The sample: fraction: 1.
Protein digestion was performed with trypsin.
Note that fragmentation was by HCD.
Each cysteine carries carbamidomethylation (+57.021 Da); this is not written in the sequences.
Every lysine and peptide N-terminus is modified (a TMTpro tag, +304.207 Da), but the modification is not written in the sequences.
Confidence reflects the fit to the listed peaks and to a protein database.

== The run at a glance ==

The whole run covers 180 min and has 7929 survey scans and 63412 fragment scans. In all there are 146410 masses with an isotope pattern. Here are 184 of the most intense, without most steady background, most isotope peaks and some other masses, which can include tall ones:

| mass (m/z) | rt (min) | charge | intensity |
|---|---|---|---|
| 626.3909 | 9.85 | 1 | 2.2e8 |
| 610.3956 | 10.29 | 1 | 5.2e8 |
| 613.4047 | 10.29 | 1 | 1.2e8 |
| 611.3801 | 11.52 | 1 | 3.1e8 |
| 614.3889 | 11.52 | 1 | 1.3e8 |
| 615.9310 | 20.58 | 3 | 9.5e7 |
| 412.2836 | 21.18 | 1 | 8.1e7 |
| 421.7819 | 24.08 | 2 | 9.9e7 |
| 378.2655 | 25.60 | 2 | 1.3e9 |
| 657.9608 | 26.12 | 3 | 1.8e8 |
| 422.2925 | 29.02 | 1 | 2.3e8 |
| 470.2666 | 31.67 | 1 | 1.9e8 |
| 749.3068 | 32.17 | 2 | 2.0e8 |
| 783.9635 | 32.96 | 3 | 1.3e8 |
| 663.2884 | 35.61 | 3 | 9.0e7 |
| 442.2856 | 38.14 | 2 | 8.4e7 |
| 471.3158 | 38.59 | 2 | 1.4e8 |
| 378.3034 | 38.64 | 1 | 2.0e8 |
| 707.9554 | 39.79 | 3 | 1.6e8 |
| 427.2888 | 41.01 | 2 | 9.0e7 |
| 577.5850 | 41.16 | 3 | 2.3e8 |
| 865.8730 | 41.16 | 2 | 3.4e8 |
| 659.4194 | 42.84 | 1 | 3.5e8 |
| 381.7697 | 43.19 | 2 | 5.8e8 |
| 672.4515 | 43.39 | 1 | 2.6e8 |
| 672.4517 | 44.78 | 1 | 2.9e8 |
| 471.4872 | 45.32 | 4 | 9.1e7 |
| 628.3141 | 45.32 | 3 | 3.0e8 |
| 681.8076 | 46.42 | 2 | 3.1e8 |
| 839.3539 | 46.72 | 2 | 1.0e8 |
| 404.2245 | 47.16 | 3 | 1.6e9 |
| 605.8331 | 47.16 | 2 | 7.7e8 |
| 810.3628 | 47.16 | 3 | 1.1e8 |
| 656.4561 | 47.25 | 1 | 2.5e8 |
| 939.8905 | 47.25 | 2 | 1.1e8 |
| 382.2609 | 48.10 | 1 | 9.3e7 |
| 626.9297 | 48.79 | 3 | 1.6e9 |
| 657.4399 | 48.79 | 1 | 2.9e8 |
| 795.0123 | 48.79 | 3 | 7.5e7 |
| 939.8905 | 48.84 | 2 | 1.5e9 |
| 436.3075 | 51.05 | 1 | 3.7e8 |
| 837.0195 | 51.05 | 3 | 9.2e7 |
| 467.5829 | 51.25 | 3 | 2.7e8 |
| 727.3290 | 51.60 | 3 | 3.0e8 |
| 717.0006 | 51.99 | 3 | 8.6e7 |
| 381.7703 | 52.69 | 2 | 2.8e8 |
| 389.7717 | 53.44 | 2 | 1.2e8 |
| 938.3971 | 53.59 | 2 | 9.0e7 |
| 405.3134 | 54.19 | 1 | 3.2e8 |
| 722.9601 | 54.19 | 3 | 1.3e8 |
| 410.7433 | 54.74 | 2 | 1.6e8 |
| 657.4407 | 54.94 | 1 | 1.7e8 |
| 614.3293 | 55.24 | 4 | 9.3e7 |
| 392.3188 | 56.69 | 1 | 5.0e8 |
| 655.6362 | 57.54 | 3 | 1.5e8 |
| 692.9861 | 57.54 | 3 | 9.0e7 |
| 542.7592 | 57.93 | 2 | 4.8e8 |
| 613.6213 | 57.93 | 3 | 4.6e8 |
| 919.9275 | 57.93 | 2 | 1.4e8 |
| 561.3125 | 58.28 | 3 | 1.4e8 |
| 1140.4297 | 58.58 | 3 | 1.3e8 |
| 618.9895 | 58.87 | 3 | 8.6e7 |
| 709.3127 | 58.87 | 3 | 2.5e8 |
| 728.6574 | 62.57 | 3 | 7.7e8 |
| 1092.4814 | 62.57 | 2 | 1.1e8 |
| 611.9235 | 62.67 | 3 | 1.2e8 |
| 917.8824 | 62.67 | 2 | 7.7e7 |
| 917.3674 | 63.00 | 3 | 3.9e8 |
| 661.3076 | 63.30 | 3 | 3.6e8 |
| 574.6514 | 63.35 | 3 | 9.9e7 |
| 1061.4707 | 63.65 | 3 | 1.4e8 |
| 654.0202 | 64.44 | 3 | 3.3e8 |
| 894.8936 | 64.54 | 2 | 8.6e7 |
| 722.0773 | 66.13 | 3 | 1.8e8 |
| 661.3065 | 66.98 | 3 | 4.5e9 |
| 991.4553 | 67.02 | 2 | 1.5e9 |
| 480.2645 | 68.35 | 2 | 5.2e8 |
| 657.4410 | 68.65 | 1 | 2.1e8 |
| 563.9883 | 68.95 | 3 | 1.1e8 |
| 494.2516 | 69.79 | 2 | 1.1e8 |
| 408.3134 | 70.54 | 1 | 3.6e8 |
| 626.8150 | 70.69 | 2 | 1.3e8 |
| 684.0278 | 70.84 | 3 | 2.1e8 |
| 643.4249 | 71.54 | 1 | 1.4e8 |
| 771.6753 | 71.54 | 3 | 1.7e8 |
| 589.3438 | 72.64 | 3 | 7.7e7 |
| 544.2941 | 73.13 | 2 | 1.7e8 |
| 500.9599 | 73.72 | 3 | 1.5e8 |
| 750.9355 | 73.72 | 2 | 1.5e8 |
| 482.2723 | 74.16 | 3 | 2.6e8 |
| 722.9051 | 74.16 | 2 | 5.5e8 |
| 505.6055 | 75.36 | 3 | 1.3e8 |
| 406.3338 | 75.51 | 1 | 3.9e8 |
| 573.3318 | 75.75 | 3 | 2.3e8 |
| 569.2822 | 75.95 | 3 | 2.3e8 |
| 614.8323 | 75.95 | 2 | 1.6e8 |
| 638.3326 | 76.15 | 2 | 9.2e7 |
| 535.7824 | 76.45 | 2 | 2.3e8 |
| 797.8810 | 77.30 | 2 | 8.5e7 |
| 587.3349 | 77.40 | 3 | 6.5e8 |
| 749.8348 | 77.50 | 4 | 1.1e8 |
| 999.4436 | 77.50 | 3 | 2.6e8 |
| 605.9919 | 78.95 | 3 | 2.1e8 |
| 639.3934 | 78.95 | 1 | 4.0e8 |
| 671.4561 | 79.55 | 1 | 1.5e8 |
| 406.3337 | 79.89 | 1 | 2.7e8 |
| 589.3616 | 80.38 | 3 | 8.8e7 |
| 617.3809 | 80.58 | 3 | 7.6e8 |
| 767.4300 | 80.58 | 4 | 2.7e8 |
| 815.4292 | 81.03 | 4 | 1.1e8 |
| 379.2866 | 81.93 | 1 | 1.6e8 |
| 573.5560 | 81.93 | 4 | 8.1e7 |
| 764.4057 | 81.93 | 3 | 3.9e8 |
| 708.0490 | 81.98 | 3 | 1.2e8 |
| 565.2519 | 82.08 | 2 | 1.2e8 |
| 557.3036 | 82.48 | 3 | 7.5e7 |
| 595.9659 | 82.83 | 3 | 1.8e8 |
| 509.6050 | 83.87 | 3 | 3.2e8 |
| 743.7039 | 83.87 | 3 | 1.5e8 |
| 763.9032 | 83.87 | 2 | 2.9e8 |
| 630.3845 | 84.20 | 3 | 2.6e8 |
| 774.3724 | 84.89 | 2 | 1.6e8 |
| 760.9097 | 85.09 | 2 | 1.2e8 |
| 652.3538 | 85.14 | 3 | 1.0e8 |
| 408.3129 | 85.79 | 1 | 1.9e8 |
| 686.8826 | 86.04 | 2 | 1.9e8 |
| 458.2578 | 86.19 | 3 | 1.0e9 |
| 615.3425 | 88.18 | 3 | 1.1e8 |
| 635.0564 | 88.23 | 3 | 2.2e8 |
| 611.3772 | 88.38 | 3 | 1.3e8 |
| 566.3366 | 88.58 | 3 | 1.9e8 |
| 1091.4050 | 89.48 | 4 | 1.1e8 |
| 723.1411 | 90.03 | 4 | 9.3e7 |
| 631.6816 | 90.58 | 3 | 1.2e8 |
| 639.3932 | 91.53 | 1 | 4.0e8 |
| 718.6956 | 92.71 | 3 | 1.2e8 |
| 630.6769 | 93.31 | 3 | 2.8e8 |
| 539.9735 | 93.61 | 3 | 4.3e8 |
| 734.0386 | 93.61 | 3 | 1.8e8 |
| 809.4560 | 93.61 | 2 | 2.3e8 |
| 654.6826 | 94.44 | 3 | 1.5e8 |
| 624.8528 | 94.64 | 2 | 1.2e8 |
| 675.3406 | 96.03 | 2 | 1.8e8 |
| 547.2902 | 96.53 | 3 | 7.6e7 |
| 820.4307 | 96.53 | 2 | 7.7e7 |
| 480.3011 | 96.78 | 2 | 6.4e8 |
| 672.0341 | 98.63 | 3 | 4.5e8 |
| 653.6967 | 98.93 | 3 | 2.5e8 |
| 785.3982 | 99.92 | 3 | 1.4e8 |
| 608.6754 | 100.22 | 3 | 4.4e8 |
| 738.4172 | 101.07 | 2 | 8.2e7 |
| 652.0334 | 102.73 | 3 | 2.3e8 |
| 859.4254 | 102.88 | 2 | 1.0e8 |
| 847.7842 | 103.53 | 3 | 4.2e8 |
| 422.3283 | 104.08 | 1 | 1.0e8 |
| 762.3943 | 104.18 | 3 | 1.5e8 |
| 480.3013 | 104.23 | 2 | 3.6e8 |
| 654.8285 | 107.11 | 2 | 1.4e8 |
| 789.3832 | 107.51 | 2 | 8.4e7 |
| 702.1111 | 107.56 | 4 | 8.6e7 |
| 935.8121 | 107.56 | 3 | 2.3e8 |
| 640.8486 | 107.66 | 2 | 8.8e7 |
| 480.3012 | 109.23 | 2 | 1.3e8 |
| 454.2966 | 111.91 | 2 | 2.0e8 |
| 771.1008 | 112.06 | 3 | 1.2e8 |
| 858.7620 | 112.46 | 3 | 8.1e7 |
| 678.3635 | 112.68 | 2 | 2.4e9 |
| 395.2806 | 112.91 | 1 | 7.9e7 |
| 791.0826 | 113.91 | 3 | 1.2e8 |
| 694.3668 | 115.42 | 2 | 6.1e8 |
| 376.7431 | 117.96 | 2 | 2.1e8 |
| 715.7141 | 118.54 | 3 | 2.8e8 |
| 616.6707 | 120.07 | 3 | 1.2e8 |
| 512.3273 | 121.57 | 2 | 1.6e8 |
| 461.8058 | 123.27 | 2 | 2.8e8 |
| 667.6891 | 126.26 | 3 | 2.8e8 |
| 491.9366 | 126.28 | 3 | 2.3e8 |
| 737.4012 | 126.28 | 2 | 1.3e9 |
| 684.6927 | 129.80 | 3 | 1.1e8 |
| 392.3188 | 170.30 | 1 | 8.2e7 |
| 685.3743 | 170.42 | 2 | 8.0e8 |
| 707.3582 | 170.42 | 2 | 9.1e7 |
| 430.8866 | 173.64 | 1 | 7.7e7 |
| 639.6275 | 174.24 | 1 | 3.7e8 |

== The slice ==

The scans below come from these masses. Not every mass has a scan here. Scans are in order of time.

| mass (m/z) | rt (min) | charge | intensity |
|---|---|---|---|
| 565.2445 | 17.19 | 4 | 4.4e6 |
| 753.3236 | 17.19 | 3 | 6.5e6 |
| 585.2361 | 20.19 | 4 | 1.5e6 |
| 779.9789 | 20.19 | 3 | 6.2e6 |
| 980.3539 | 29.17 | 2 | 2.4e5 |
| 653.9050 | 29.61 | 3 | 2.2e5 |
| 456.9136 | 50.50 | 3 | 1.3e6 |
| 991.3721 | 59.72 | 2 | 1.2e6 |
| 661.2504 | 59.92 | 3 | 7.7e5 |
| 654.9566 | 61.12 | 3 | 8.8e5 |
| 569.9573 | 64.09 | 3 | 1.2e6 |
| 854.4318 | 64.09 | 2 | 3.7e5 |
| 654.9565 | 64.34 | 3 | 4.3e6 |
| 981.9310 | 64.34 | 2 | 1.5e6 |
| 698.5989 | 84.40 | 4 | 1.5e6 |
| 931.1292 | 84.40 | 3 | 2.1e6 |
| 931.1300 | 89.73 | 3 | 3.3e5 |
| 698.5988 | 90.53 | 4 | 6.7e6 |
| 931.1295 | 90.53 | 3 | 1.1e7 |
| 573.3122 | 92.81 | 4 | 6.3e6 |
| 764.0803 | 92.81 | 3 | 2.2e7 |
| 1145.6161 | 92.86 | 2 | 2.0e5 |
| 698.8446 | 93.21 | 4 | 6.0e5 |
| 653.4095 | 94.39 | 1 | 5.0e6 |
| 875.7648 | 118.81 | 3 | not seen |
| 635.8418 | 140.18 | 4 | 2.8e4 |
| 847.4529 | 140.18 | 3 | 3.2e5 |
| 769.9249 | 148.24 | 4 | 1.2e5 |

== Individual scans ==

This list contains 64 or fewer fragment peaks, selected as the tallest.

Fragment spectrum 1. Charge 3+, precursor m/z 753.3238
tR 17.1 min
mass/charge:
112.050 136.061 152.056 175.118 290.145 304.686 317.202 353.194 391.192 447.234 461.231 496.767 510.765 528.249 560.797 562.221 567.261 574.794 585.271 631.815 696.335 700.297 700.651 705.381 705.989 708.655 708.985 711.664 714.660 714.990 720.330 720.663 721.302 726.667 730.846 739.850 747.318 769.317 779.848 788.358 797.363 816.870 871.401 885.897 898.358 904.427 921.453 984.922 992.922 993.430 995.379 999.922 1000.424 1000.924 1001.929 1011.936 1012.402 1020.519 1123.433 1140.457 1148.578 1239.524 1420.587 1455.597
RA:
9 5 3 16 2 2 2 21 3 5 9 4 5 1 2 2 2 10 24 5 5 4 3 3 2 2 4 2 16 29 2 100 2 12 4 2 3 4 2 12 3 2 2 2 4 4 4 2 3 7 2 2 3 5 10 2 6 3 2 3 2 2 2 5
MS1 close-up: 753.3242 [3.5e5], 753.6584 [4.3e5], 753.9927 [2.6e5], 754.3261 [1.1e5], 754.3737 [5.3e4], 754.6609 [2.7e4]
Shortlist: {"REDSEVQNES(ph)DGHTDR": "high, 99%"}
Ions assigned: 175.118: y1, 290.145: y2, 391.192: y3, 528.249: y4, 585.271: y5, 700.297: y6, 705.381: b3, 353.194: b3²⁺, 921.453: b5, 461.231: b5²⁺, 1020.519: b6, 510.765: b6²⁺, 1148.578: b7, 574.794: b7²⁺, 631.815: b8²⁺, 696.335: b9²⁺, 567.261: y5-H2O, 769.317: y7-H3PO4, 898.358: y8-H3PO4, 1012.402: y9-H3PO4, 1140.457: y10-H3PO4, 1239.524: y11-H3PO4, 1455.597: y13-H3PO4, 904.427: b5-NH3, 730.846: b10-H3PO4²⁺, 788.358: b11-H3PO4²⁺, 816.870: b12-H3PO4²⁺, 993.430: b15-H3PO4²⁺, 720.663: precursor-H3PO4³⁺, 747.318: precursor-H2O³⁺

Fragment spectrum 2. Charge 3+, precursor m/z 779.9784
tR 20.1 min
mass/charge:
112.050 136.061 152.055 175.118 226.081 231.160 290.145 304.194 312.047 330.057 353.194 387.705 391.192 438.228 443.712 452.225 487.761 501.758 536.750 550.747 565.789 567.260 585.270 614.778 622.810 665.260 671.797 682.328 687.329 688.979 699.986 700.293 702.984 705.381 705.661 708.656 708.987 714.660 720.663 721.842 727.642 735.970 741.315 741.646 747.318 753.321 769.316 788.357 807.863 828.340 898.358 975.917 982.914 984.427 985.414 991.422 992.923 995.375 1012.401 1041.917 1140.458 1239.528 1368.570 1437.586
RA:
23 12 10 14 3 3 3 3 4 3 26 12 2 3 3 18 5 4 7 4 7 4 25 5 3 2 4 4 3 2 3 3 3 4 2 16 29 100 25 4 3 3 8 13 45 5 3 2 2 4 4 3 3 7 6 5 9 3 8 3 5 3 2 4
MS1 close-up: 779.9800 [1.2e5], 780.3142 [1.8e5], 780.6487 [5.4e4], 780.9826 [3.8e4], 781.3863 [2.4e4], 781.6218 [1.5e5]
Compared with scan 1, the neutral mass is about 79.96 Da heavier. Recurring here: that scan's b3, b3²⁺, y1, y2, y3, y5 and y6. Moved by the same mass, divided by the ion's charge: that scan's b6²⁺ to 550.747, b7²⁺ to 614.778, b8²⁺ to 671.797.
Shortlist: {"REDS(ph)EVQNES(ph)DGHTDR": "high, 99%"}
Ions assigned: 175.118: y1, 290.145: y2, 391.192: y3, 585.270: y5, 700.293: y6, 231.160: b1²⁺, 705.381: b3, 353.194: b3²⁺, 550.747: b6²⁺, 614.778: b7²⁺, 671.797: b8²⁺, 567.260: y5-H2O, 769.316: y7-H3PO4, 898.358: y8-H3PO4, 1012.401: y9-H3PO4, 1140.458: y10-H3PO4, 1239.528: y11-H3PO4, 1368.570: y12-H3PO4, 387.705: b4-H3PO4²⁺, 452.225: b5-H3PO4²⁺, 501.758: b6-H3PO4²⁺, 565.789: b7-H3PO4²⁺, 622.810: b8-H3PO4²⁺, 687.329: b9-H3PO4²⁺, 828.340: b11-H3PO4²⁺, 747.318: precursor-H3PO4³⁺

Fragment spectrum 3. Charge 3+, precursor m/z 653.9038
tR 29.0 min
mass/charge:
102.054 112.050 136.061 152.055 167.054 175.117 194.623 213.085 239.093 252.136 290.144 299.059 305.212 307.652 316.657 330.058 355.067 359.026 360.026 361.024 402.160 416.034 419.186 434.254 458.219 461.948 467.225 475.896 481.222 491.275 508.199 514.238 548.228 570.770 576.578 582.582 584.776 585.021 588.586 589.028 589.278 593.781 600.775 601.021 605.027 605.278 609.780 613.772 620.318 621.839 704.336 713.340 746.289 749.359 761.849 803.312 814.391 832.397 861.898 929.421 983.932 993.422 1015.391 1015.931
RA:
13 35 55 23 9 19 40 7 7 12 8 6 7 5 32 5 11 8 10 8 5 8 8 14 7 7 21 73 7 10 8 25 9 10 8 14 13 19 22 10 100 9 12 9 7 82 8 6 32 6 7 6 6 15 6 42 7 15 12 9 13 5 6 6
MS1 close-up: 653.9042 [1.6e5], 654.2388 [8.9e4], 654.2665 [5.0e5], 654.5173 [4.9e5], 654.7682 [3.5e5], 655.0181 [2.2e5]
Shortlist: {"EGEET(ph)EGS(ph)EEEDR": "high, 98%"}
Ions assigned: 175.117: y1, 290.144: y2, 419.186: y3, 548.228: y4, 434.254: b1, 491.275: b2, 620.318: b3, 749.359: b4, 402.160: y3-NH3, 746.289: y6-H3PO4, 803.312: y7-H3PO4, 832.397: b5-H3PO4, 102.054: immonium E, 305.212: whole tag

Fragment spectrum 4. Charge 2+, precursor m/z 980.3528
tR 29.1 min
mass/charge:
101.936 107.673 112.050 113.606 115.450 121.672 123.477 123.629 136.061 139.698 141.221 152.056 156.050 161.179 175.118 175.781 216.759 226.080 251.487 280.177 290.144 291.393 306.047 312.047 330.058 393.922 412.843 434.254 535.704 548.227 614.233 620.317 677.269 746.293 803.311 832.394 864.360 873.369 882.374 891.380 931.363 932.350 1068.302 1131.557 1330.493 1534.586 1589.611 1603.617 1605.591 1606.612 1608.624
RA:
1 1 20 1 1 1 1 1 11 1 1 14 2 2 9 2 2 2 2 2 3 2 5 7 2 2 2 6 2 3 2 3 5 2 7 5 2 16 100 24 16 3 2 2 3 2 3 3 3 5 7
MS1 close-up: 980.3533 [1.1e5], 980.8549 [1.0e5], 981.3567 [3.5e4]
Same neutral mass as scan 3, in a different charge state and at about the same time. Shared peaks include that scan's b1, b3, y1, y2 and y4.
Shortlist: {"EGEET(ph)EGS(ph)EEEDR": "high, 98%"}
Ions assigned: 175.118: y1, 290.144: y2, 548.227: y4, 677.269: y5, 434.254: b1, 620.317: b3, 746.293: y6-H3PO4, 803.311: y7-H3PO4, 932.350: y8-H3PO4, 832.394: b5-H3PO4, 931.363: precursor-H3PO4²⁺

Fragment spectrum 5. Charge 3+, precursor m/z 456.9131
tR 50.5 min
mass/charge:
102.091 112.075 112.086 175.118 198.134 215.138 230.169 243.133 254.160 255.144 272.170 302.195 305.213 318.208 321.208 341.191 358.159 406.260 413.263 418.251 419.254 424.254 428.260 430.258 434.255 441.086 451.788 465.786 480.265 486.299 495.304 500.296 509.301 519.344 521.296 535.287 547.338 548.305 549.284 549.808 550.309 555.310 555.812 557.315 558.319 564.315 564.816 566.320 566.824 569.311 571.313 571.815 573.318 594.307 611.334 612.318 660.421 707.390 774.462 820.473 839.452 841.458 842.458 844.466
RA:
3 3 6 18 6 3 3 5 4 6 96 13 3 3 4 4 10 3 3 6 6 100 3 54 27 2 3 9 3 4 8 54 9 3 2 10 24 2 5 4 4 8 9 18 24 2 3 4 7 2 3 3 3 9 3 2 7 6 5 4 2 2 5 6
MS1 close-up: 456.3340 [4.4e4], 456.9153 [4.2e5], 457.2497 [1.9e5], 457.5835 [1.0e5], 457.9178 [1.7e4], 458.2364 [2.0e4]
Shortlist: {"EILNRS(ph)PR": "high, 99%"}
Ions assigned: 175.118: y1, 272.170: y2, 434.255: b1, 547.338: b2, 660.421: b3, 774.462: b4, 465.786: b5²⁺, 549.284: b6²⁺, 254.160: y2-H2O, 255.144: y2-NH3, 341.191: y3-H3PO4, 611.334: y5-H3PO4, 419.254: y7-H3PO4²⁺, 500.296: b6-H3PO4²⁺, 406.260: a1, 519.344: a2, 424.254: precursor-H3PO4³⁺, 112.086: immonium R-NH3, 305.213: whole tag

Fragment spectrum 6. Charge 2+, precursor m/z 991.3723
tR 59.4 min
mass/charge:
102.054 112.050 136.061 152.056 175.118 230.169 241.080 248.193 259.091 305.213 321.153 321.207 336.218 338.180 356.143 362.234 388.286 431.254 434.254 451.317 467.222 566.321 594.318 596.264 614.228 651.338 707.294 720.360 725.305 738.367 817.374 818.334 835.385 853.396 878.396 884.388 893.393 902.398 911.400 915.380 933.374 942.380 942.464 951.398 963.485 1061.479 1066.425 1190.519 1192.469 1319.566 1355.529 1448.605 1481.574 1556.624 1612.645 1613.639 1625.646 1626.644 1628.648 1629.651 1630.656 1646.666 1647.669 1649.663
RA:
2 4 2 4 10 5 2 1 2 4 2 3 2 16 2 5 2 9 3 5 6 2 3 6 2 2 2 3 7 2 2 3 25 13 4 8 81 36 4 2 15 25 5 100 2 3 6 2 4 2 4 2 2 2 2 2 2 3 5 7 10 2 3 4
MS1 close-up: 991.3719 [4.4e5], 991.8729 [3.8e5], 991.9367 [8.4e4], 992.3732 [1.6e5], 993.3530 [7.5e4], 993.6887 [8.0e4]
Shortlist: {"GS(ph)YGS(ph)DPEEEEYR": "high, 99%"}
Ions assigned: 175.118: y1, 338.180: y2, 467.222: y3, 596.264: y4, 725.305: y5, 951.398: y7, 1066.425: y8, 362.234: b1, 321.153: y2-NH3, 707.294: y5-H2O, 1192.469: y10-H3PO4, 1355.529: y11-H3PO4, 431.254: b2-H3PO4, 594.318: b3-H3PO4, 651.338: b4-H3PO4, 818.334: b5-H3PO4, 942.380: precursor-H3PO4²⁺, 241.080: int. EE-H2O, 259.091: int. EE, 356.143: int. PEE, 614.228: int. PEEEE, 102.054: immonium E, 305.213: whole tag

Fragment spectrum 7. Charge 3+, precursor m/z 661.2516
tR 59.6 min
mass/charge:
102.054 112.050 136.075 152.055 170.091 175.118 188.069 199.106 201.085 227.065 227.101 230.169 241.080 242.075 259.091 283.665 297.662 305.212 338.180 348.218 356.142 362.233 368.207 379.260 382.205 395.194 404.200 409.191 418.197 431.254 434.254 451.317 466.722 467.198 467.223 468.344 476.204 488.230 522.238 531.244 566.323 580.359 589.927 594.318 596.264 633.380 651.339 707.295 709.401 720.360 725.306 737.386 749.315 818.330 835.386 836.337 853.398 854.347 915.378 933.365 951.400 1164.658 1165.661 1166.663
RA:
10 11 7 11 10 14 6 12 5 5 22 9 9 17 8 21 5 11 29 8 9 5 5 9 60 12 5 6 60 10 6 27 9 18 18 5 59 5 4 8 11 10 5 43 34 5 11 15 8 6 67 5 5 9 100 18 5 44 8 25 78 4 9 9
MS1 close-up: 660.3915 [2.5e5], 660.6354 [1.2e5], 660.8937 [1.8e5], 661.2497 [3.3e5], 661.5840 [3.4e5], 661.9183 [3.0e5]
The same neutral mass as scan 6, in a different charge state and at about the same time. The peaks in common include that scan's b1, y1, y2, y3, y4, y5 and y7.
Shortlist: {"GS(ph)YGS(ph)DPEEEEYR": "high, 99%"}
Ions assigned: 175.118: y1, 338.180: y2, 467.223: y3, 596.264: y4, 725.306: y5, 854.347: y6, 951.400: y7, 476.204: y7²⁺, 362.233: b1, 749.315: b4, 707.295: y5-H2O, 836.337: y6-H2O, 467.198: y7-H2O²⁺, 431.254: b2-H3PO4, 594.318: b3-H3PO4, 651.339: b4-H3PO4, 818.330: b5-H3PO4, 933.365: b6-H3PO4, 199.106: int. PE-CO, 227.101: int. PE, 241.080: int. EE-H2O, 259.091: int. EE, 356.142: int. PEE, 102.054: immonium E, 136.075: immonium Y, 305.212: whole tag

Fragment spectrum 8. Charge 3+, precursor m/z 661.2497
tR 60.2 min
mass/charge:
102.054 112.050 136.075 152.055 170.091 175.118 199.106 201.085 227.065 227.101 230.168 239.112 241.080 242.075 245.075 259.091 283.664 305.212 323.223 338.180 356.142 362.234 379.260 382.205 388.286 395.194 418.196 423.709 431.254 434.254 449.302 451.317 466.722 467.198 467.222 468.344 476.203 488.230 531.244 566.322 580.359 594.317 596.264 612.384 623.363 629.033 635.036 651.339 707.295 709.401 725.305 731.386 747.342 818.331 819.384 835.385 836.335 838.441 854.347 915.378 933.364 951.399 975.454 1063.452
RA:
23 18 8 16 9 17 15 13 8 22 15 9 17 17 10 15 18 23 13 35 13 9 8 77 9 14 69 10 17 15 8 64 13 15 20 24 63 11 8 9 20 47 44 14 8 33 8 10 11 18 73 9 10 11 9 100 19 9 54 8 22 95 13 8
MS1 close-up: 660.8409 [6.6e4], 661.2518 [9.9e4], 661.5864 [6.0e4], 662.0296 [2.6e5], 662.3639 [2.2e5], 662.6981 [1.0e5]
Same neutral mass as scan 6, at another charge. Shared peaks include scan 6's b1, y1, y2, y3, y4, y5 and y7.
Shortlist: {"GS(ph)YGS(ph)DPEEEEYR": "high, 99%"}
Ions assigned: 175.118: y1, 338.180: y2, 467.222: y3, 596.264: y4, 725.305: y5, 854.347: y6, 951.399: y7, 476.203: y7²⁺, 362.234: b1, 707.295: y5-H2O, 836.335: y6-H2O, 467.198: y7-H2O²⁺, 431.254: b2-H3PO4, 594.317: b3-H3PO4, 651.339: b4-H3PO4, 818.331: b5-H3PO4, 933.364: b6-H3PO4, 356.142: int. PEE, 102.054: immonium E, 136.075: immonium Y, 305.212: whole tag

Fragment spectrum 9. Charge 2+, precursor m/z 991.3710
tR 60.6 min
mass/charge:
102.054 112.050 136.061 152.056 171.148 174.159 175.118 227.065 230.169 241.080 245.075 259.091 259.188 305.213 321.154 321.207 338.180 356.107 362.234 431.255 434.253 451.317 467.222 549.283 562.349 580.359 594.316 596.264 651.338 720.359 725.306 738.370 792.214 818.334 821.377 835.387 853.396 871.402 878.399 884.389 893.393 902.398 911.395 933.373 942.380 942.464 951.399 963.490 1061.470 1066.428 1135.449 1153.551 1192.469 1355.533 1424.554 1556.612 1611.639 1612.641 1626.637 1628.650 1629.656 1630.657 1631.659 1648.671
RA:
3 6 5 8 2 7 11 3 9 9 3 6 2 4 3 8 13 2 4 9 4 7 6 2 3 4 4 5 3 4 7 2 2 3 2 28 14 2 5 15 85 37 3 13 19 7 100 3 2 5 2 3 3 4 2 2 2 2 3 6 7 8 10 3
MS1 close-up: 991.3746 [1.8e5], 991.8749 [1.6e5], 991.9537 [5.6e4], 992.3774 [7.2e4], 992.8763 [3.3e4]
Same neutral mass as scan 8, at another charge and at about the same time. The peaks in common include that scan's b1, y1, y2, y3, y4, y5 and y7.
Shortlist: {"GS(ph)YGS(ph)DPEEEEYR": "high, 99%"}
Ions assigned: 175.118: y1, 338.180: y2, 467.222: y3, 596.264: y4, 725.306: y5, 951.399: y7, 1066.428: y8, 362.234: b1, 321.154: y2-NH3, 1135.449: y9-H3PO4, 1192.469: y10-H3PO4, 1355.533: y11-H3PO4, 431.255: b2-H3PO4, 594.316: b3-H3PO4, 651.338: b4-H3PO4, 818.334: b5-H3PO4, 942.380: precursor-H3PO4²⁺, 102.054: immonium E, 305.213: whole tag

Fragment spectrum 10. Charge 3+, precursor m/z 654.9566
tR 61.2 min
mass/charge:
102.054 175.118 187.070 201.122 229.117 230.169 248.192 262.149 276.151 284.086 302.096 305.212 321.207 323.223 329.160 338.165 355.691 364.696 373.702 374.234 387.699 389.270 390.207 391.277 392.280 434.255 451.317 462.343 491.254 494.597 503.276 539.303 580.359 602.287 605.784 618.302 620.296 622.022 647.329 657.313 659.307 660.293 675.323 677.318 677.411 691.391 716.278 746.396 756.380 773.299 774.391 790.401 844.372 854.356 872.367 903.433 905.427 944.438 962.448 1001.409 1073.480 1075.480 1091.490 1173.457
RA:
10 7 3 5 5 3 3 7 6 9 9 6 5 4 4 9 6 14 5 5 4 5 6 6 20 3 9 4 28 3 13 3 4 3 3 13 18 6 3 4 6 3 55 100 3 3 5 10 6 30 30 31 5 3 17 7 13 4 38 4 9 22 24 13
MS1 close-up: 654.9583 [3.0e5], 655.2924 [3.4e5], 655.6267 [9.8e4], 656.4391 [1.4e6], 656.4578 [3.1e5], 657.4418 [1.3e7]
Shortlist: {"S(ph)EDGVEGDLGETQSR": "high, 99%"}
Ions assigned: 175.118: y1, 262.149: y2, 390.207: y3, 491.254: y4, 620.296: y5, 677.318: y6, 790.401: y7, 905.427: y8, 962.448: y9, 1091.490: y10, 716.278: b3, 773.299: b4, 872.367: b5, 1001.409: b6, 1173.457: b8, 602.287: y5-H2O, 659.307: y6-H2O, 660.293: y6-NH3, 944.438: y9-H2O, 1073.480: y10-H2O, 503.276: b2-H3PO4, 618.302: b3-H3PO4, 675.323: b4-H3PO4, 774.391: b5-H3PO4, 854.356: b5-H2O, 903.433: b6-H3PO4, 1075.480: b8-H3PO4, 844.372: a5, 187.070: int. EG, 201.122: int. VE-CO, 229.117: int. VE, 284.086: int. EDG-H2O, 302.096: int. EDG, 102.054: immonium E, 305.212: whole tag

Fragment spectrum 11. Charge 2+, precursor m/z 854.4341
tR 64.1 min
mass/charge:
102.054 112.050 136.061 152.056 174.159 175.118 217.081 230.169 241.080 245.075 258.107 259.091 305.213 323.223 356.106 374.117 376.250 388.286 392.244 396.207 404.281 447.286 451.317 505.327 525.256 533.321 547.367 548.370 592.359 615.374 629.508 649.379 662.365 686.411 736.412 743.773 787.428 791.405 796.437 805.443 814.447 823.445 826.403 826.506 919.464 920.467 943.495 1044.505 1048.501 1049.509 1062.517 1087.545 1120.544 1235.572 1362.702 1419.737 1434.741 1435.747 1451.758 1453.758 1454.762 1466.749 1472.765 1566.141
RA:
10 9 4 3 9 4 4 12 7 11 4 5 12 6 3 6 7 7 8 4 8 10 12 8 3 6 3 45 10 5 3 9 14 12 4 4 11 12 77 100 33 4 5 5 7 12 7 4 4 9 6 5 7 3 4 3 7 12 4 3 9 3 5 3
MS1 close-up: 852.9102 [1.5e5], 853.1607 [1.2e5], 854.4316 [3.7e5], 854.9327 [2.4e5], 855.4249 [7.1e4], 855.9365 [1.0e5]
Shortlist: {"SLSGSS(ph)PCPK": "high, 98%"}
Ions assigned: 451.317: y1, 548.370: y2, 392.244: b1, 505.327: b2, 592.359: b3, 649.379: b4, 736.412: b5, 1062.517: b8-H3PO4, 305.213: whole tag

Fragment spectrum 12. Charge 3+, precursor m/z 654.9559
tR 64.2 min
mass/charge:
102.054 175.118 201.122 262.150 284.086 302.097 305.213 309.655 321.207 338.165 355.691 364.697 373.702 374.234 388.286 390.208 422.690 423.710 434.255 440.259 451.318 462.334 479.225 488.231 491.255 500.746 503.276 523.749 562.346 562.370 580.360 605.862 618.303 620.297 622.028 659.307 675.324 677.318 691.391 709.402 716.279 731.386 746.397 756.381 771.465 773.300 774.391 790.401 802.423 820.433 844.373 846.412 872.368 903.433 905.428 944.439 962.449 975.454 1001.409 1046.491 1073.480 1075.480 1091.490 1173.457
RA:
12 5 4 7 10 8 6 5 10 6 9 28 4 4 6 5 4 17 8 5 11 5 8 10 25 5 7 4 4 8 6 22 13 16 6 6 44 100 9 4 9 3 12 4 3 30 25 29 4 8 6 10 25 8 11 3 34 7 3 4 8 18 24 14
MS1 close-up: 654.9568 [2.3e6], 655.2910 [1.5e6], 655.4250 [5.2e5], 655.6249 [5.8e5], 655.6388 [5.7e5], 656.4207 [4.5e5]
Same precursor as scan 10, but 3 min later. The peaks in common include scan 10's y3, y4, y5, y6, y7, y8, y9 and y10.
Shortlist: {"S(ph)EDGVEGDLGETQSR": "high, 99%"}
Ions assigned: 175.118: y1, 262.150: y2, 390.208: y3, 491.255: y4, 620.297: y5, 677.318: y6, 790.401: y7, 905.428: y8, 962.449: y9, 1091.490: y10, 716.279: b3, 773.300: b4, 872.368: b5, 1001.409: b6, 1173.457: b8, 659.307: y6-H2O, 944.439: y9-H2O, 1073.480: y10-H2O, 503.276: b2-H3PO4, 618.303: b3-H3PO4, 675.324: b4-H3PO4, 774.391: b5-H3PO4, 903.433: b6-H3PO4, 1075.480: b8-H3PO4, 844.373: a5, 284.086: int. EDG-H2O, 302.097: int. EDG, 102.054: immonium E, 305.213: whole tag

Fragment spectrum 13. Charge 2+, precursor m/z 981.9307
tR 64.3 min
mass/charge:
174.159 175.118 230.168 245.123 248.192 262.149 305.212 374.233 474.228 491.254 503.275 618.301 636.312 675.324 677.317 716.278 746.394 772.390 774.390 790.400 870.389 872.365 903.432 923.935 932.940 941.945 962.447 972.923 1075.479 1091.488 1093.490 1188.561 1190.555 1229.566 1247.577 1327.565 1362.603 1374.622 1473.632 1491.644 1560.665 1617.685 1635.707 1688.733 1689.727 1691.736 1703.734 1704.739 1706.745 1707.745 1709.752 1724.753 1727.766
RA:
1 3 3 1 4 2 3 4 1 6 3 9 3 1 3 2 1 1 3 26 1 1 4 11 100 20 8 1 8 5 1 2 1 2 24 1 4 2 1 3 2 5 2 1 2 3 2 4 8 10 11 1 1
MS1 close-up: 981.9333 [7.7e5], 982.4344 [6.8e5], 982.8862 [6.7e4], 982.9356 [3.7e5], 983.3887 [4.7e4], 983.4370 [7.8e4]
The same neutral mass as scan 12, in a different charge state and at about the same time. Shared peaks include that scan's b5, y1, y2, y4, y6, y7, y9 and y10.
Shortlist: {"S(ph)EDGVEGDLGETQSR": "high, 99%"}
Ions assigned: 175.118: y1, 262.149: y2, 491.254: y4, 677.317: y6, 790.400: y7, 962.447: y9, 1091.488: y10, 1190.555: y11, 1247.577: y12, 1362.603: y13, 1491.644: y14, 716.278: b3, 872.365: b5, 245.123: y2-NH3, 474.228: y4-NH3, 772.390: y7-H2O, 1229.566: y12-H2O, 1473.632: y14-H2O, 503.275: b2-H3PO4, 618.301: b3-H3PO4, 675.324: b4-H3PO4, 774.390: b5-H3PO4, 903.432: b6-H3PO4, 1075.479: b8-H3PO4, 1188.561: b9-H3PO4, 1374.622: b11-H3PO4, 932.940: precursor-H3PO4²⁺, 972.923: precursor-H2O²⁺, 305.212: whole tag

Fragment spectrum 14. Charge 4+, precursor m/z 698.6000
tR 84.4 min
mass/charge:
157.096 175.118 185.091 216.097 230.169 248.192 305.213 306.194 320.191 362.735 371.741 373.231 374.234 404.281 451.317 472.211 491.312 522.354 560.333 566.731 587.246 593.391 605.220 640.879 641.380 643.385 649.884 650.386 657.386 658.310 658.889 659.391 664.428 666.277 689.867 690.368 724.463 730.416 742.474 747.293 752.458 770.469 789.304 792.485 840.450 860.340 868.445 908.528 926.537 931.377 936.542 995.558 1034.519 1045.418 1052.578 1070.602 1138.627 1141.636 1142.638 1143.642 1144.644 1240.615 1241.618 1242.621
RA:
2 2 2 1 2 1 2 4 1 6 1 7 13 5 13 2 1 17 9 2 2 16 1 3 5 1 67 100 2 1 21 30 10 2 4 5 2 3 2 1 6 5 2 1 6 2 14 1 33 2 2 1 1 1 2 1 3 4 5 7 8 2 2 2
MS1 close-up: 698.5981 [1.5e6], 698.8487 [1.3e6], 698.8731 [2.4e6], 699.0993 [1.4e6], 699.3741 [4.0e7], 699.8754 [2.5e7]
Shortlist: {"VSS(ph)PLPSPSAM(ox)SDAANSQAAAK": "high, 98%"}
Ions assigned: 451.317: y1, 522.354: y2, 593.391: y3, 664.428: y4, 792.485: y5, 404.281: b1, 491.312: b2, 658.310: b3, 868.445: b5, 560.333: b3-H3PO4, 657.386: b4-H3PO4, 770.469: b5-H3PO4, 1034.519: b7-H2O, 1138.627: b9-H3PO4, 840.450: a5, 587.246: int. PSPSAM(ox), 605.220: int. PSAM(ox)SD, 305.213: whole tag

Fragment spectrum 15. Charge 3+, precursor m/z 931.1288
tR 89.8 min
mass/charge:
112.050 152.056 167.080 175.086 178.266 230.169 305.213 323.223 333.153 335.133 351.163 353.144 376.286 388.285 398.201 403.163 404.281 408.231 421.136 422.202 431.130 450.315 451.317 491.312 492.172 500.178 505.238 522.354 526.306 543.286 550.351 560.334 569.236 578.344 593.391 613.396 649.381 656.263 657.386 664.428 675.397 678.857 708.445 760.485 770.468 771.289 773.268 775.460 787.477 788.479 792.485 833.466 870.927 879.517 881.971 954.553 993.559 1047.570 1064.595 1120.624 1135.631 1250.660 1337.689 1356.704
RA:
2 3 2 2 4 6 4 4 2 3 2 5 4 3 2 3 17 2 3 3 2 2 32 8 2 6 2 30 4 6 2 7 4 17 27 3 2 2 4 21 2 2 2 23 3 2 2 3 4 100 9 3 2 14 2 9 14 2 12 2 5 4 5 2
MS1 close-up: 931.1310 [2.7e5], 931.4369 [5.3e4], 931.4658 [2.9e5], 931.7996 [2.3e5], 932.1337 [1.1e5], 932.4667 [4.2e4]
Same neutral mass as scan 14, at another charge, but 5 min later. A modification may sit on another residue here, which would move the fragments between the two sites. Recurring here: that scan's b1, b2, y1, y2, y3, y4 and y5.
Shortlist: {"VSSPLPS(ph)PSAM(ox)SDAANSQAAAK": "high, 98%"}
Ions assigned: 451.317: y1, 522.354: y2, 593.391: y3, 664.428: y4, 792.485: y5, 879.517: y6, 993.559: y7, 1064.595: y8, 1135.631: y9, 1250.660: y10, 1337.689: y11, 404.281: b1, 491.312: b2, 578.344: b3, 675.397: b4, 788.479: b5, 775.460: y5-NH3, 1047.570: y8-NH3, 560.334: b3-H2O, 657.386: b4-H2O, 770.468: b5-H2O, 954.553: b7-H3PO4, 1356.704: b11-H3PO4, 376.286: a1, 550.351: a3, 760.485: a5, 403.163: int. PSAM(ox), 421.136: int. AM(ox)SD, 305.213: whole tag

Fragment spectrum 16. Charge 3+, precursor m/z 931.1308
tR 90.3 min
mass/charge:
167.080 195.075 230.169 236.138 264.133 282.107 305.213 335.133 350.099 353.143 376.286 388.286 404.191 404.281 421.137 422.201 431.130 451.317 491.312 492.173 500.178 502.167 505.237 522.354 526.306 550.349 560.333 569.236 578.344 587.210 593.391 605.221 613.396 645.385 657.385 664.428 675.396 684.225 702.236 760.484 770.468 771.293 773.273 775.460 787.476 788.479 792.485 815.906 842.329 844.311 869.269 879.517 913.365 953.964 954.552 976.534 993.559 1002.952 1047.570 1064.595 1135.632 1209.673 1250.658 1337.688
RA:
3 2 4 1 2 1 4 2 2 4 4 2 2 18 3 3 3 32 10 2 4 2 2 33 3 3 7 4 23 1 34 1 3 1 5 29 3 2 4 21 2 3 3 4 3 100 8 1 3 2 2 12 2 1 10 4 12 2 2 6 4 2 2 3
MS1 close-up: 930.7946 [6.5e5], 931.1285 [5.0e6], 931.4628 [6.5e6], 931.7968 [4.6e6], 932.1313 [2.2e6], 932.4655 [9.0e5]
The same neutral mass as scan 14, at another charge, but 6 min later. A modification may sit on another residue here, which would move the fragments between the two sites. Recurring here: scan 14's b1, b2, y1, y2, y3, y4 and y5.
Shortlist: {"VSSPLPS(ph)PSAM(ox)SDAANSQAAAK": "high, 98%"}
Ions assigned: 451.317: y1, 522.354: y2, 593.391: y3, 664.428: y4, 792.485: y5, 879.517: y6, 993.559: y7, 1064.595: y8, 1135.632: y9, 1250.658: y10, 1337.688: y11, 404.281: b1, 491.312: b2, 578.344: b3, 675.396: b4, 788.479: b5, 775.460: y5-NH3, 976.534: y7-NH3, 1047.570: y8-NH3, 560.333: b3-H2O, 657.385: b4-H2O, 770.468: b5-H2O, 954.552: b7-H3PO4, 1209.673: b10-H3PO4, 376.286: a1, 550.349: a3, 760.484: a5, 350.099: int. M(ox)SD, 421.137: int. AM(ox)SD, 605.221: int. PSAM(ox)SD, 305.213: whole tag

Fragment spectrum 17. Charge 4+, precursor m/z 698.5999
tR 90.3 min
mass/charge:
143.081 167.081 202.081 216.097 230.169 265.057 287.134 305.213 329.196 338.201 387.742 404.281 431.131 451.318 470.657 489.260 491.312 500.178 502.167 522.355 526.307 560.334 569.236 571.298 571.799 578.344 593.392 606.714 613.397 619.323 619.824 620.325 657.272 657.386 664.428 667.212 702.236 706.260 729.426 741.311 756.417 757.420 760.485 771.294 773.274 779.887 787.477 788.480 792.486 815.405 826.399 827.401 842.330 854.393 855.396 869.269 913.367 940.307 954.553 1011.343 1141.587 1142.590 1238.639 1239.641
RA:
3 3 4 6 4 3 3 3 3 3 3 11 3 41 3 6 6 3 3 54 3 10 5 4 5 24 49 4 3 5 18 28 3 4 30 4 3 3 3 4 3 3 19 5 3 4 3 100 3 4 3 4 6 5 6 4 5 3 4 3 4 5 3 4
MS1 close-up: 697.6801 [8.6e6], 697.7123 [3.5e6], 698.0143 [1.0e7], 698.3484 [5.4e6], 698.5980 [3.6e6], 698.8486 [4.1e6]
Same neutral mass as scan 16, at another charge and at about the same time. Recurring here: that scan's b2, b3, b5, y1, y2, y3, y4 and y5.
Shortlist: {"VSSPLPS(ph)PSAM(ox)SDAANSQAAAK": "fairly high, 85%"}
Ions assigned: 451.318: y1, 522.355: y2, 593.392: y3, 664.428: y4, 792.486: y5, 404.281: b1, 491.312: b2, 578.344: b3, 788.480: b5, 560.334: b3-H2O, 657.386: b4-H2O, 954.553: b7-H3PO4, 760.485: a5, 143.081: int. AA, 202.081: int. NS, 216.097: int. SQ, 265.057: int. PS(ph), 287.134: int. SQA, 667.212: int. PS(ph)PSAM(ox), 305.213: whole tag

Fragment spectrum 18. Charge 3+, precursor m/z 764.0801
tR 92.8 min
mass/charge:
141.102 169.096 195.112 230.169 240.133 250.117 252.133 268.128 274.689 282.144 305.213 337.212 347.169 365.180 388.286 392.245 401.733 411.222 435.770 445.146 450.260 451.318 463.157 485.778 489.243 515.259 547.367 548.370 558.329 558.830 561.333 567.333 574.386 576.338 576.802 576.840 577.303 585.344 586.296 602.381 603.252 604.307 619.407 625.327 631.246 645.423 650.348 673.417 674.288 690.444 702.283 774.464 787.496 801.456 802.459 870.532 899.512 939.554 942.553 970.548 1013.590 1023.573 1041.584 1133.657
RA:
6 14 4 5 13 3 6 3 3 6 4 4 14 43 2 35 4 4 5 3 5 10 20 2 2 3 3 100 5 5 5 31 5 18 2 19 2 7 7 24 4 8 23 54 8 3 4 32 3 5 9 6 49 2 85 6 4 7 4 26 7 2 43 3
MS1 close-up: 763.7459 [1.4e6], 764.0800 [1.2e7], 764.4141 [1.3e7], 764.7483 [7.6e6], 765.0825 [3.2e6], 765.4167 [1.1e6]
Shortlist: {"SPLAEPAAPPST(ph)PAAPK": "fairly high, 95%"}
Ions assigned: 451.318: y1, 548.370: y2, 274.689: y2²⁺, 619.407: y3, 690.444: y4, 787.496: y5, 576.802: y8²⁺, 625.327: y9²⁺, 392.245: b1, 602.381: b3, 673.417: b4, 802.459: b5, 899.512: b6, 970.548: b7, 1041.584: b8, 337.212: y4-NH3²⁺, 870.532: y6-H3PO4, 435.770: y6-H3PO4²⁺, 576.338: y9-H3PO4²⁺, 1023.573: b8-H2O, 574.386: a3, 645.423: a4, 774.464: a5, 942.553: a7, 1013.590: a8, 141.102: int. PA-CO, 169.096: int. PA, 195.112: int. PP, 240.133: int. PAA, 282.144: int. PPS, 411.222: int. PLAE, 463.157: int. PPST(ph), 631.246: int. PPST(ph)PA, 305.213: whole tag, 576.840: y9-H3PO4²⁺ 13C, 577.303: y8²⁺ 13C

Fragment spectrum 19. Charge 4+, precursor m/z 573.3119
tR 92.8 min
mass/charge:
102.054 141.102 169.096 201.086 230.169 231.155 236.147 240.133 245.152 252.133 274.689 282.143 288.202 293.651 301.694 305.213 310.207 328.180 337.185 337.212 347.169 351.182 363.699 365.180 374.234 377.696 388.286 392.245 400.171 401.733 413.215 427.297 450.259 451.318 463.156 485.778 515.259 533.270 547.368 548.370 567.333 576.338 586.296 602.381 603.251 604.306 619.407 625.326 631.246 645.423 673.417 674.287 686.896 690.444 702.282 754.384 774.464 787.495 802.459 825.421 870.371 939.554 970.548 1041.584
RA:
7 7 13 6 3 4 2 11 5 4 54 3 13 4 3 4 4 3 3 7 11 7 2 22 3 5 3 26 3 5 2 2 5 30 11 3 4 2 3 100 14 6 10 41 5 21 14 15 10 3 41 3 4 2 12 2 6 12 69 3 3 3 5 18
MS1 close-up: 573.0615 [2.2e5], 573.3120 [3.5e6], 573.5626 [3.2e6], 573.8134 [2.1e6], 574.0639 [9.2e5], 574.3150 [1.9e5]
Same neutral mass as scan 18, at another charge and at about the same time. Recurring here: that scan's b8, y1, y2, y2²⁺, y3, y4, y5 and y9²⁺.
Shortlist: {"SPLAEPAAPPST(ph)PAAPK": "medium, 70%", "SPLAEPAAPPS(ph)TPAAPK": "very low, 30%"}
Ions assigned, taking the likeliest candidate: 451.318: y1, 548.370: y2, 274.689: y2²⁺, 619.407: y3, 310.207: y3²⁺, 690.444: y4, 787.495: y5, 625.326: y9²⁺, 392.245: b1, 602.381: b3, 673.417: b4, 802.459: b5, 970.548: b7, 1041.584: b8, 301.694: y3-NH3²⁺, 337.212: y4-NH3²⁺, 576.338: y9-H3PO4²⁺, 645.423: a4, 774.464: a5, 141.102: int. PA-CO, 169.096: int. PA, 201.086: int. AE, 240.133: int. PAA, 282.143: int. PPS, 337.185: int. PAAP, 463.156: int. PPST(ph), 631.246: int. PPST(ph)PA, 102.054: immonium E, 305.213: whole tag

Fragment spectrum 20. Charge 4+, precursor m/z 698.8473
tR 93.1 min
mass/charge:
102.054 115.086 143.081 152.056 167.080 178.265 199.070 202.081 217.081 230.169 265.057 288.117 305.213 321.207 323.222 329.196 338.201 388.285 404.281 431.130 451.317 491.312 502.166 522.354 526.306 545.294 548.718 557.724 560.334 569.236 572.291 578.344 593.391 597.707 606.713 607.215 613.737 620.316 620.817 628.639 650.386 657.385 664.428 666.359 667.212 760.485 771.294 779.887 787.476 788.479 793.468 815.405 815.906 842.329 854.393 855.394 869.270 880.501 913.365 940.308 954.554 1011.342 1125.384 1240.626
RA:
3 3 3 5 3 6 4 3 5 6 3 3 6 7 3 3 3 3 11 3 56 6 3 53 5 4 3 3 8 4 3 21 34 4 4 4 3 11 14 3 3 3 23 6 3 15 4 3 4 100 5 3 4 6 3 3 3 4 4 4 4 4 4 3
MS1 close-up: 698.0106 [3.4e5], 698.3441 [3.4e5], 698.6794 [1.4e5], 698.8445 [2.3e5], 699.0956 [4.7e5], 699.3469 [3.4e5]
Compared with scan 14, the neutral mass is about 0.99 Da heavier. The peaks in common include that scan's b1, b2, y1, y2, y3 and y4. Shifted by that mass: that scan's y5 to 793.468.
Shortlist: {"VSSPLPS(ph)PSAM(ox)SDAANSQ(deam)AAAK": "fairly high, 85%"}
Ions assigned: 451.317: y1, 522.354: y2, 593.391: y3, 664.428: y4, 793.468: y5, 880.501: y6, 404.281: b1, 491.312: b2, 578.344: b3, 788.479: b5, 560.334: b3-H2O, 657.385: b4-H2O, 954.554: b7-H3PO4, 760.485: a5, 115.086: int. AA-CO, 143.081: int. AA, 199.070: int. SQ(deam)-H2O, 202.081: int. NS, 217.081: int. SQ(deam), 265.057: int. PS(ph), 288.117: int. SQ(deam)A, 667.212: int. PS(ph)PSAM(ox), 305.213: whole tag

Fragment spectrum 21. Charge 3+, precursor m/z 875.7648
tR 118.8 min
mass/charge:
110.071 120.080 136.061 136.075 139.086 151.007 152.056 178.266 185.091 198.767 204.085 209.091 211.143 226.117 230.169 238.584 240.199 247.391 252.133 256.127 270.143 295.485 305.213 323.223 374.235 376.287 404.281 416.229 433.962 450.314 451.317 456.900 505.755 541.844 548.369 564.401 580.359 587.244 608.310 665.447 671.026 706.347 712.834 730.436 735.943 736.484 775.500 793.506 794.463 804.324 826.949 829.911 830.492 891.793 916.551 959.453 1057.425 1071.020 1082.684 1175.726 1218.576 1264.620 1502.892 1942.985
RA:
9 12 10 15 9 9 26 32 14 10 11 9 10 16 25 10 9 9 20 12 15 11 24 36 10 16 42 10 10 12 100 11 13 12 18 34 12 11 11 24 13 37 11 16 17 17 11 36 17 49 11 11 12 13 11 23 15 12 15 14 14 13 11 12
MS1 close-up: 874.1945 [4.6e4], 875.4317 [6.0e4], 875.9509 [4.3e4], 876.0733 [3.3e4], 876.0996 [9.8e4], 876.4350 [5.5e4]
Shortlist: {"S(ph)TCAPSS(ph)PPTPATLGATIK": "low, 50%", "ST(ph)CAPSS(ph)PPTPATLGATIK": "very low, 15%", "S(ph)TCAPS(ph)SPPTPATLGATIK": "very low, 15%", "ST(ph)CAPS(ph)SPPTPATLGATIK": "very low, 5%"}
Ions assigned, taking the likeliest candidate: 451.317: y1, 564.401: y2, 665.447: y3, 736.484: y4, 793.506: y5, 1175.726: y9, 735.943: y12²⁺, 804.324: b4, 775.500: y5-H2O, 706.347: b4-H3PO4, 1057.425: b7-H3PO4, 252.133: int. TPA-H2O, 256.127: int. APS, 270.143: int. TPA, 305.213: whole tag

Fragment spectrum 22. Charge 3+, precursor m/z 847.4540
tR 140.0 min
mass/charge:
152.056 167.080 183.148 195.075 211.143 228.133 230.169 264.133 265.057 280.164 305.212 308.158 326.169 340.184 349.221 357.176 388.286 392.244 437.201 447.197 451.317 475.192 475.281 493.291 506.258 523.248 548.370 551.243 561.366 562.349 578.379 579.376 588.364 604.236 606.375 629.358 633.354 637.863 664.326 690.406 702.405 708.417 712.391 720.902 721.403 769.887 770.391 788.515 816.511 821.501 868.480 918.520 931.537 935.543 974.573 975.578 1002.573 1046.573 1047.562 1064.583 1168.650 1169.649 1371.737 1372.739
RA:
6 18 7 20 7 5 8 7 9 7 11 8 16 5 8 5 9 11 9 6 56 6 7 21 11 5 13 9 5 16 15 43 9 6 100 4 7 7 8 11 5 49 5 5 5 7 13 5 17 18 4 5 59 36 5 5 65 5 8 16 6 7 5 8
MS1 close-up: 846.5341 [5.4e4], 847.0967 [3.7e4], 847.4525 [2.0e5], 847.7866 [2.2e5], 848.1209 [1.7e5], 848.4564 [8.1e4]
Shortlist: {"STLPIDAPS(ph)PLENLEQK": "high, 99%"}
Ions assigned: 451.317: y1, 579.376: y2, 708.417: y3, 821.501: y4, 935.543: y5, 1064.583: y6, 637.863: y8²⁺, 769.887: y10²⁺, 392.244: b1, 493.291: b2, 606.375: b3, 816.511: b5, 931.537: b6, 1002.573: b7, 561.366: y2-H2O, 562.349: y2-NH3, 690.406: y3-H2O, 918.520: y5-NH3, 1046.573: y6-H2O, 1047.562: y6-NH3, 720.902: y10-H3PO4²⁺, 475.281: b2-H2O, 588.364: b3-H2O, 1168.650: b9-H3PO4, 578.379: a3, 788.515: a5, 974.573: a7, 183.148: int. LP-CO, 211.143: int. LP, 228.133: int. NL, 265.057: int. PS(ph), 326.169: int. PID, 340.184: int. PLE, 357.176: int. LEN, 475.192: int. PS(ph)PL, 604.236: int. PS(ph)PLE, 305.212: whole tag, 721.403: y10-H3PO4²⁺ 13C, 975.578: a7 13C, 1169.649: b9-H3PO4 13C

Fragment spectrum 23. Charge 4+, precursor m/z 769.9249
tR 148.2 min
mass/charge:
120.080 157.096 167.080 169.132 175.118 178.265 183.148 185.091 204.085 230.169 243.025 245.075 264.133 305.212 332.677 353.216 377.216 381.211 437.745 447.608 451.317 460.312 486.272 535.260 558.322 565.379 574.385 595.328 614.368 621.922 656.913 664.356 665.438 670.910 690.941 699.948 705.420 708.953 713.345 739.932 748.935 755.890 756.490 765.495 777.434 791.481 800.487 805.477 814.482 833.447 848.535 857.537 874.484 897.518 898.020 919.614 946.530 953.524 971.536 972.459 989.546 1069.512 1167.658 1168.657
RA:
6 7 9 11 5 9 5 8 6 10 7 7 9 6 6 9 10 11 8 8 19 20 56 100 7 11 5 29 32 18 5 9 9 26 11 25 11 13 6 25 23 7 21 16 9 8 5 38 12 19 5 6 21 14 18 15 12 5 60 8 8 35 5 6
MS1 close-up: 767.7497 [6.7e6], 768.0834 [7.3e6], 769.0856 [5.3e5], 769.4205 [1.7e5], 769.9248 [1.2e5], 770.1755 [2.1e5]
Shortlist: {"KLS(ph)PLISSLPSPVPPLS(ph)PVHSR": "high, 98%"}
Ions assigned: 175.118: y1, 595.328: y5, 972.459: y8, 1069.512: y9, 535.260: y9²⁺, 614.368: b5²⁺, 670.910: b6²⁺, 814.482: b9²⁺, 332.677: y6-H3PO4²⁺, 777.434: y7-H3PO4, 874.484: y8-H3PO4, 437.745: y8-H3PO4²⁺, 971.536: y9-H3PO4, 486.272: y9-H3PO4²⁺, 1167.658: y11-H3PO4, 919.614: b3-H3PO4, 460.312: b3-H3PO4²⁺, 565.379: b5-H3PO4²⁺, 621.922: b6-H3PO4²⁺, 665.438: b7-H3PO4²⁺, 705.420: b7-H2O²⁺, 708.953: b8-H3PO4²⁺, 748.935: b8-H2O²⁺, 765.495: b9-H3PO4²⁺, 805.477: b9-H2O²⁺, 857.537: b11-H3PO4²⁺, 897.518: b11-H2O²⁺, 946.530: b12-NH3²⁺, 157.096: int. PS-CO, 167.080: int. PS-H2O, 185.091: int. PS, 381.211: int. PSPV, 305.212: whole tag, 898.020: b11-H2O²⁺ 13C, 1168.657: y11-H3PO4 13C

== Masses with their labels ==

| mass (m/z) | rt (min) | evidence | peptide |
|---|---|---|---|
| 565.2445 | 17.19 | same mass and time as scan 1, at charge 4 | REDSEVQNES(ph)DGHTDR |
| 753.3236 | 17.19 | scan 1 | REDSEVQNES(ph)DGHTDR |
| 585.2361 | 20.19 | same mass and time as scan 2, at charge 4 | REDS(ph)EVQNES(ph)DGHTDR |
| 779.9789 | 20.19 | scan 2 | REDS(ph)EVQNES(ph)DGHTDR |
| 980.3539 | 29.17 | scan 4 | EGEET(ph)EGS(ph)EEEDR |
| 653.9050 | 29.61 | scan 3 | EGEET(ph)EGS(ph)EEEDR |
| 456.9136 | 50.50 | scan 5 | EILNRS(ph)PR |
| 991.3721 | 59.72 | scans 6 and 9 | GS(ph)YGS(ph)DPEEEEYR |
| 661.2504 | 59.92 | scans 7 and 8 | GS(ph)YGS(ph)DPEEEEYR |
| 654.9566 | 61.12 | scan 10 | S(ph)EDGVEGDLGETQSR |
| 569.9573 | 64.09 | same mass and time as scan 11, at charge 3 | SLSGSS(ph)PCPK |
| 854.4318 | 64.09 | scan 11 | SLSGSS(ph)PCPK |
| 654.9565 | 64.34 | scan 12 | S(ph)EDGVEGDLGETQSR |
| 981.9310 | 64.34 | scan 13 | S(ph)EDGVEGDLGETQSR |
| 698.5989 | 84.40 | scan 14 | VSS(ph)PLPSPSAM(ox)SDAANSQAAAK |
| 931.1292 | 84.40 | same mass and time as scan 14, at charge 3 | VSS(ph)PLPSPSAM(ox)SDAANSQAAAK |
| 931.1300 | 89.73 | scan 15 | VSSPLPS(ph)PSAM(ox)SDAANSQAAAK |
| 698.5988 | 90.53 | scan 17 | VSSPLPS(ph)PSAM(ox)SDAANSQAAAK |
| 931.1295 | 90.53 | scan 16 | VSSPLPS(ph)PSAM(ox)SDAANSQAAAK |
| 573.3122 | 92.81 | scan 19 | SPLAEPAAPPST(ph)PAAPK (site uncertain) |
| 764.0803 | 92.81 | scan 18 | SPLAEPAAPPST(ph)PAAPK |
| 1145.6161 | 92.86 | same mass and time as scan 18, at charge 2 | SPLAEPAAPPST(ph)PAAPK |
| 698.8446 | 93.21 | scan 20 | VSSPLPS(ph)PSAM(ox)SDAANSQ(deam)AAAK |
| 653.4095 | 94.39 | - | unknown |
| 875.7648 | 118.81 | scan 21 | S(ph)TCAPSS(ph)PPTPATLGATIK (site uncertain) |
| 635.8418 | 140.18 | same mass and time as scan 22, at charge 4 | STLPIDAPS(ph)PLENLEQK |
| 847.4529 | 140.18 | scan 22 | STLPIDAPS(ph)PLENLEQK |
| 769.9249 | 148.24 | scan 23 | KLS(ph)PLISSLPSPVPPLS(ph)PVHSR |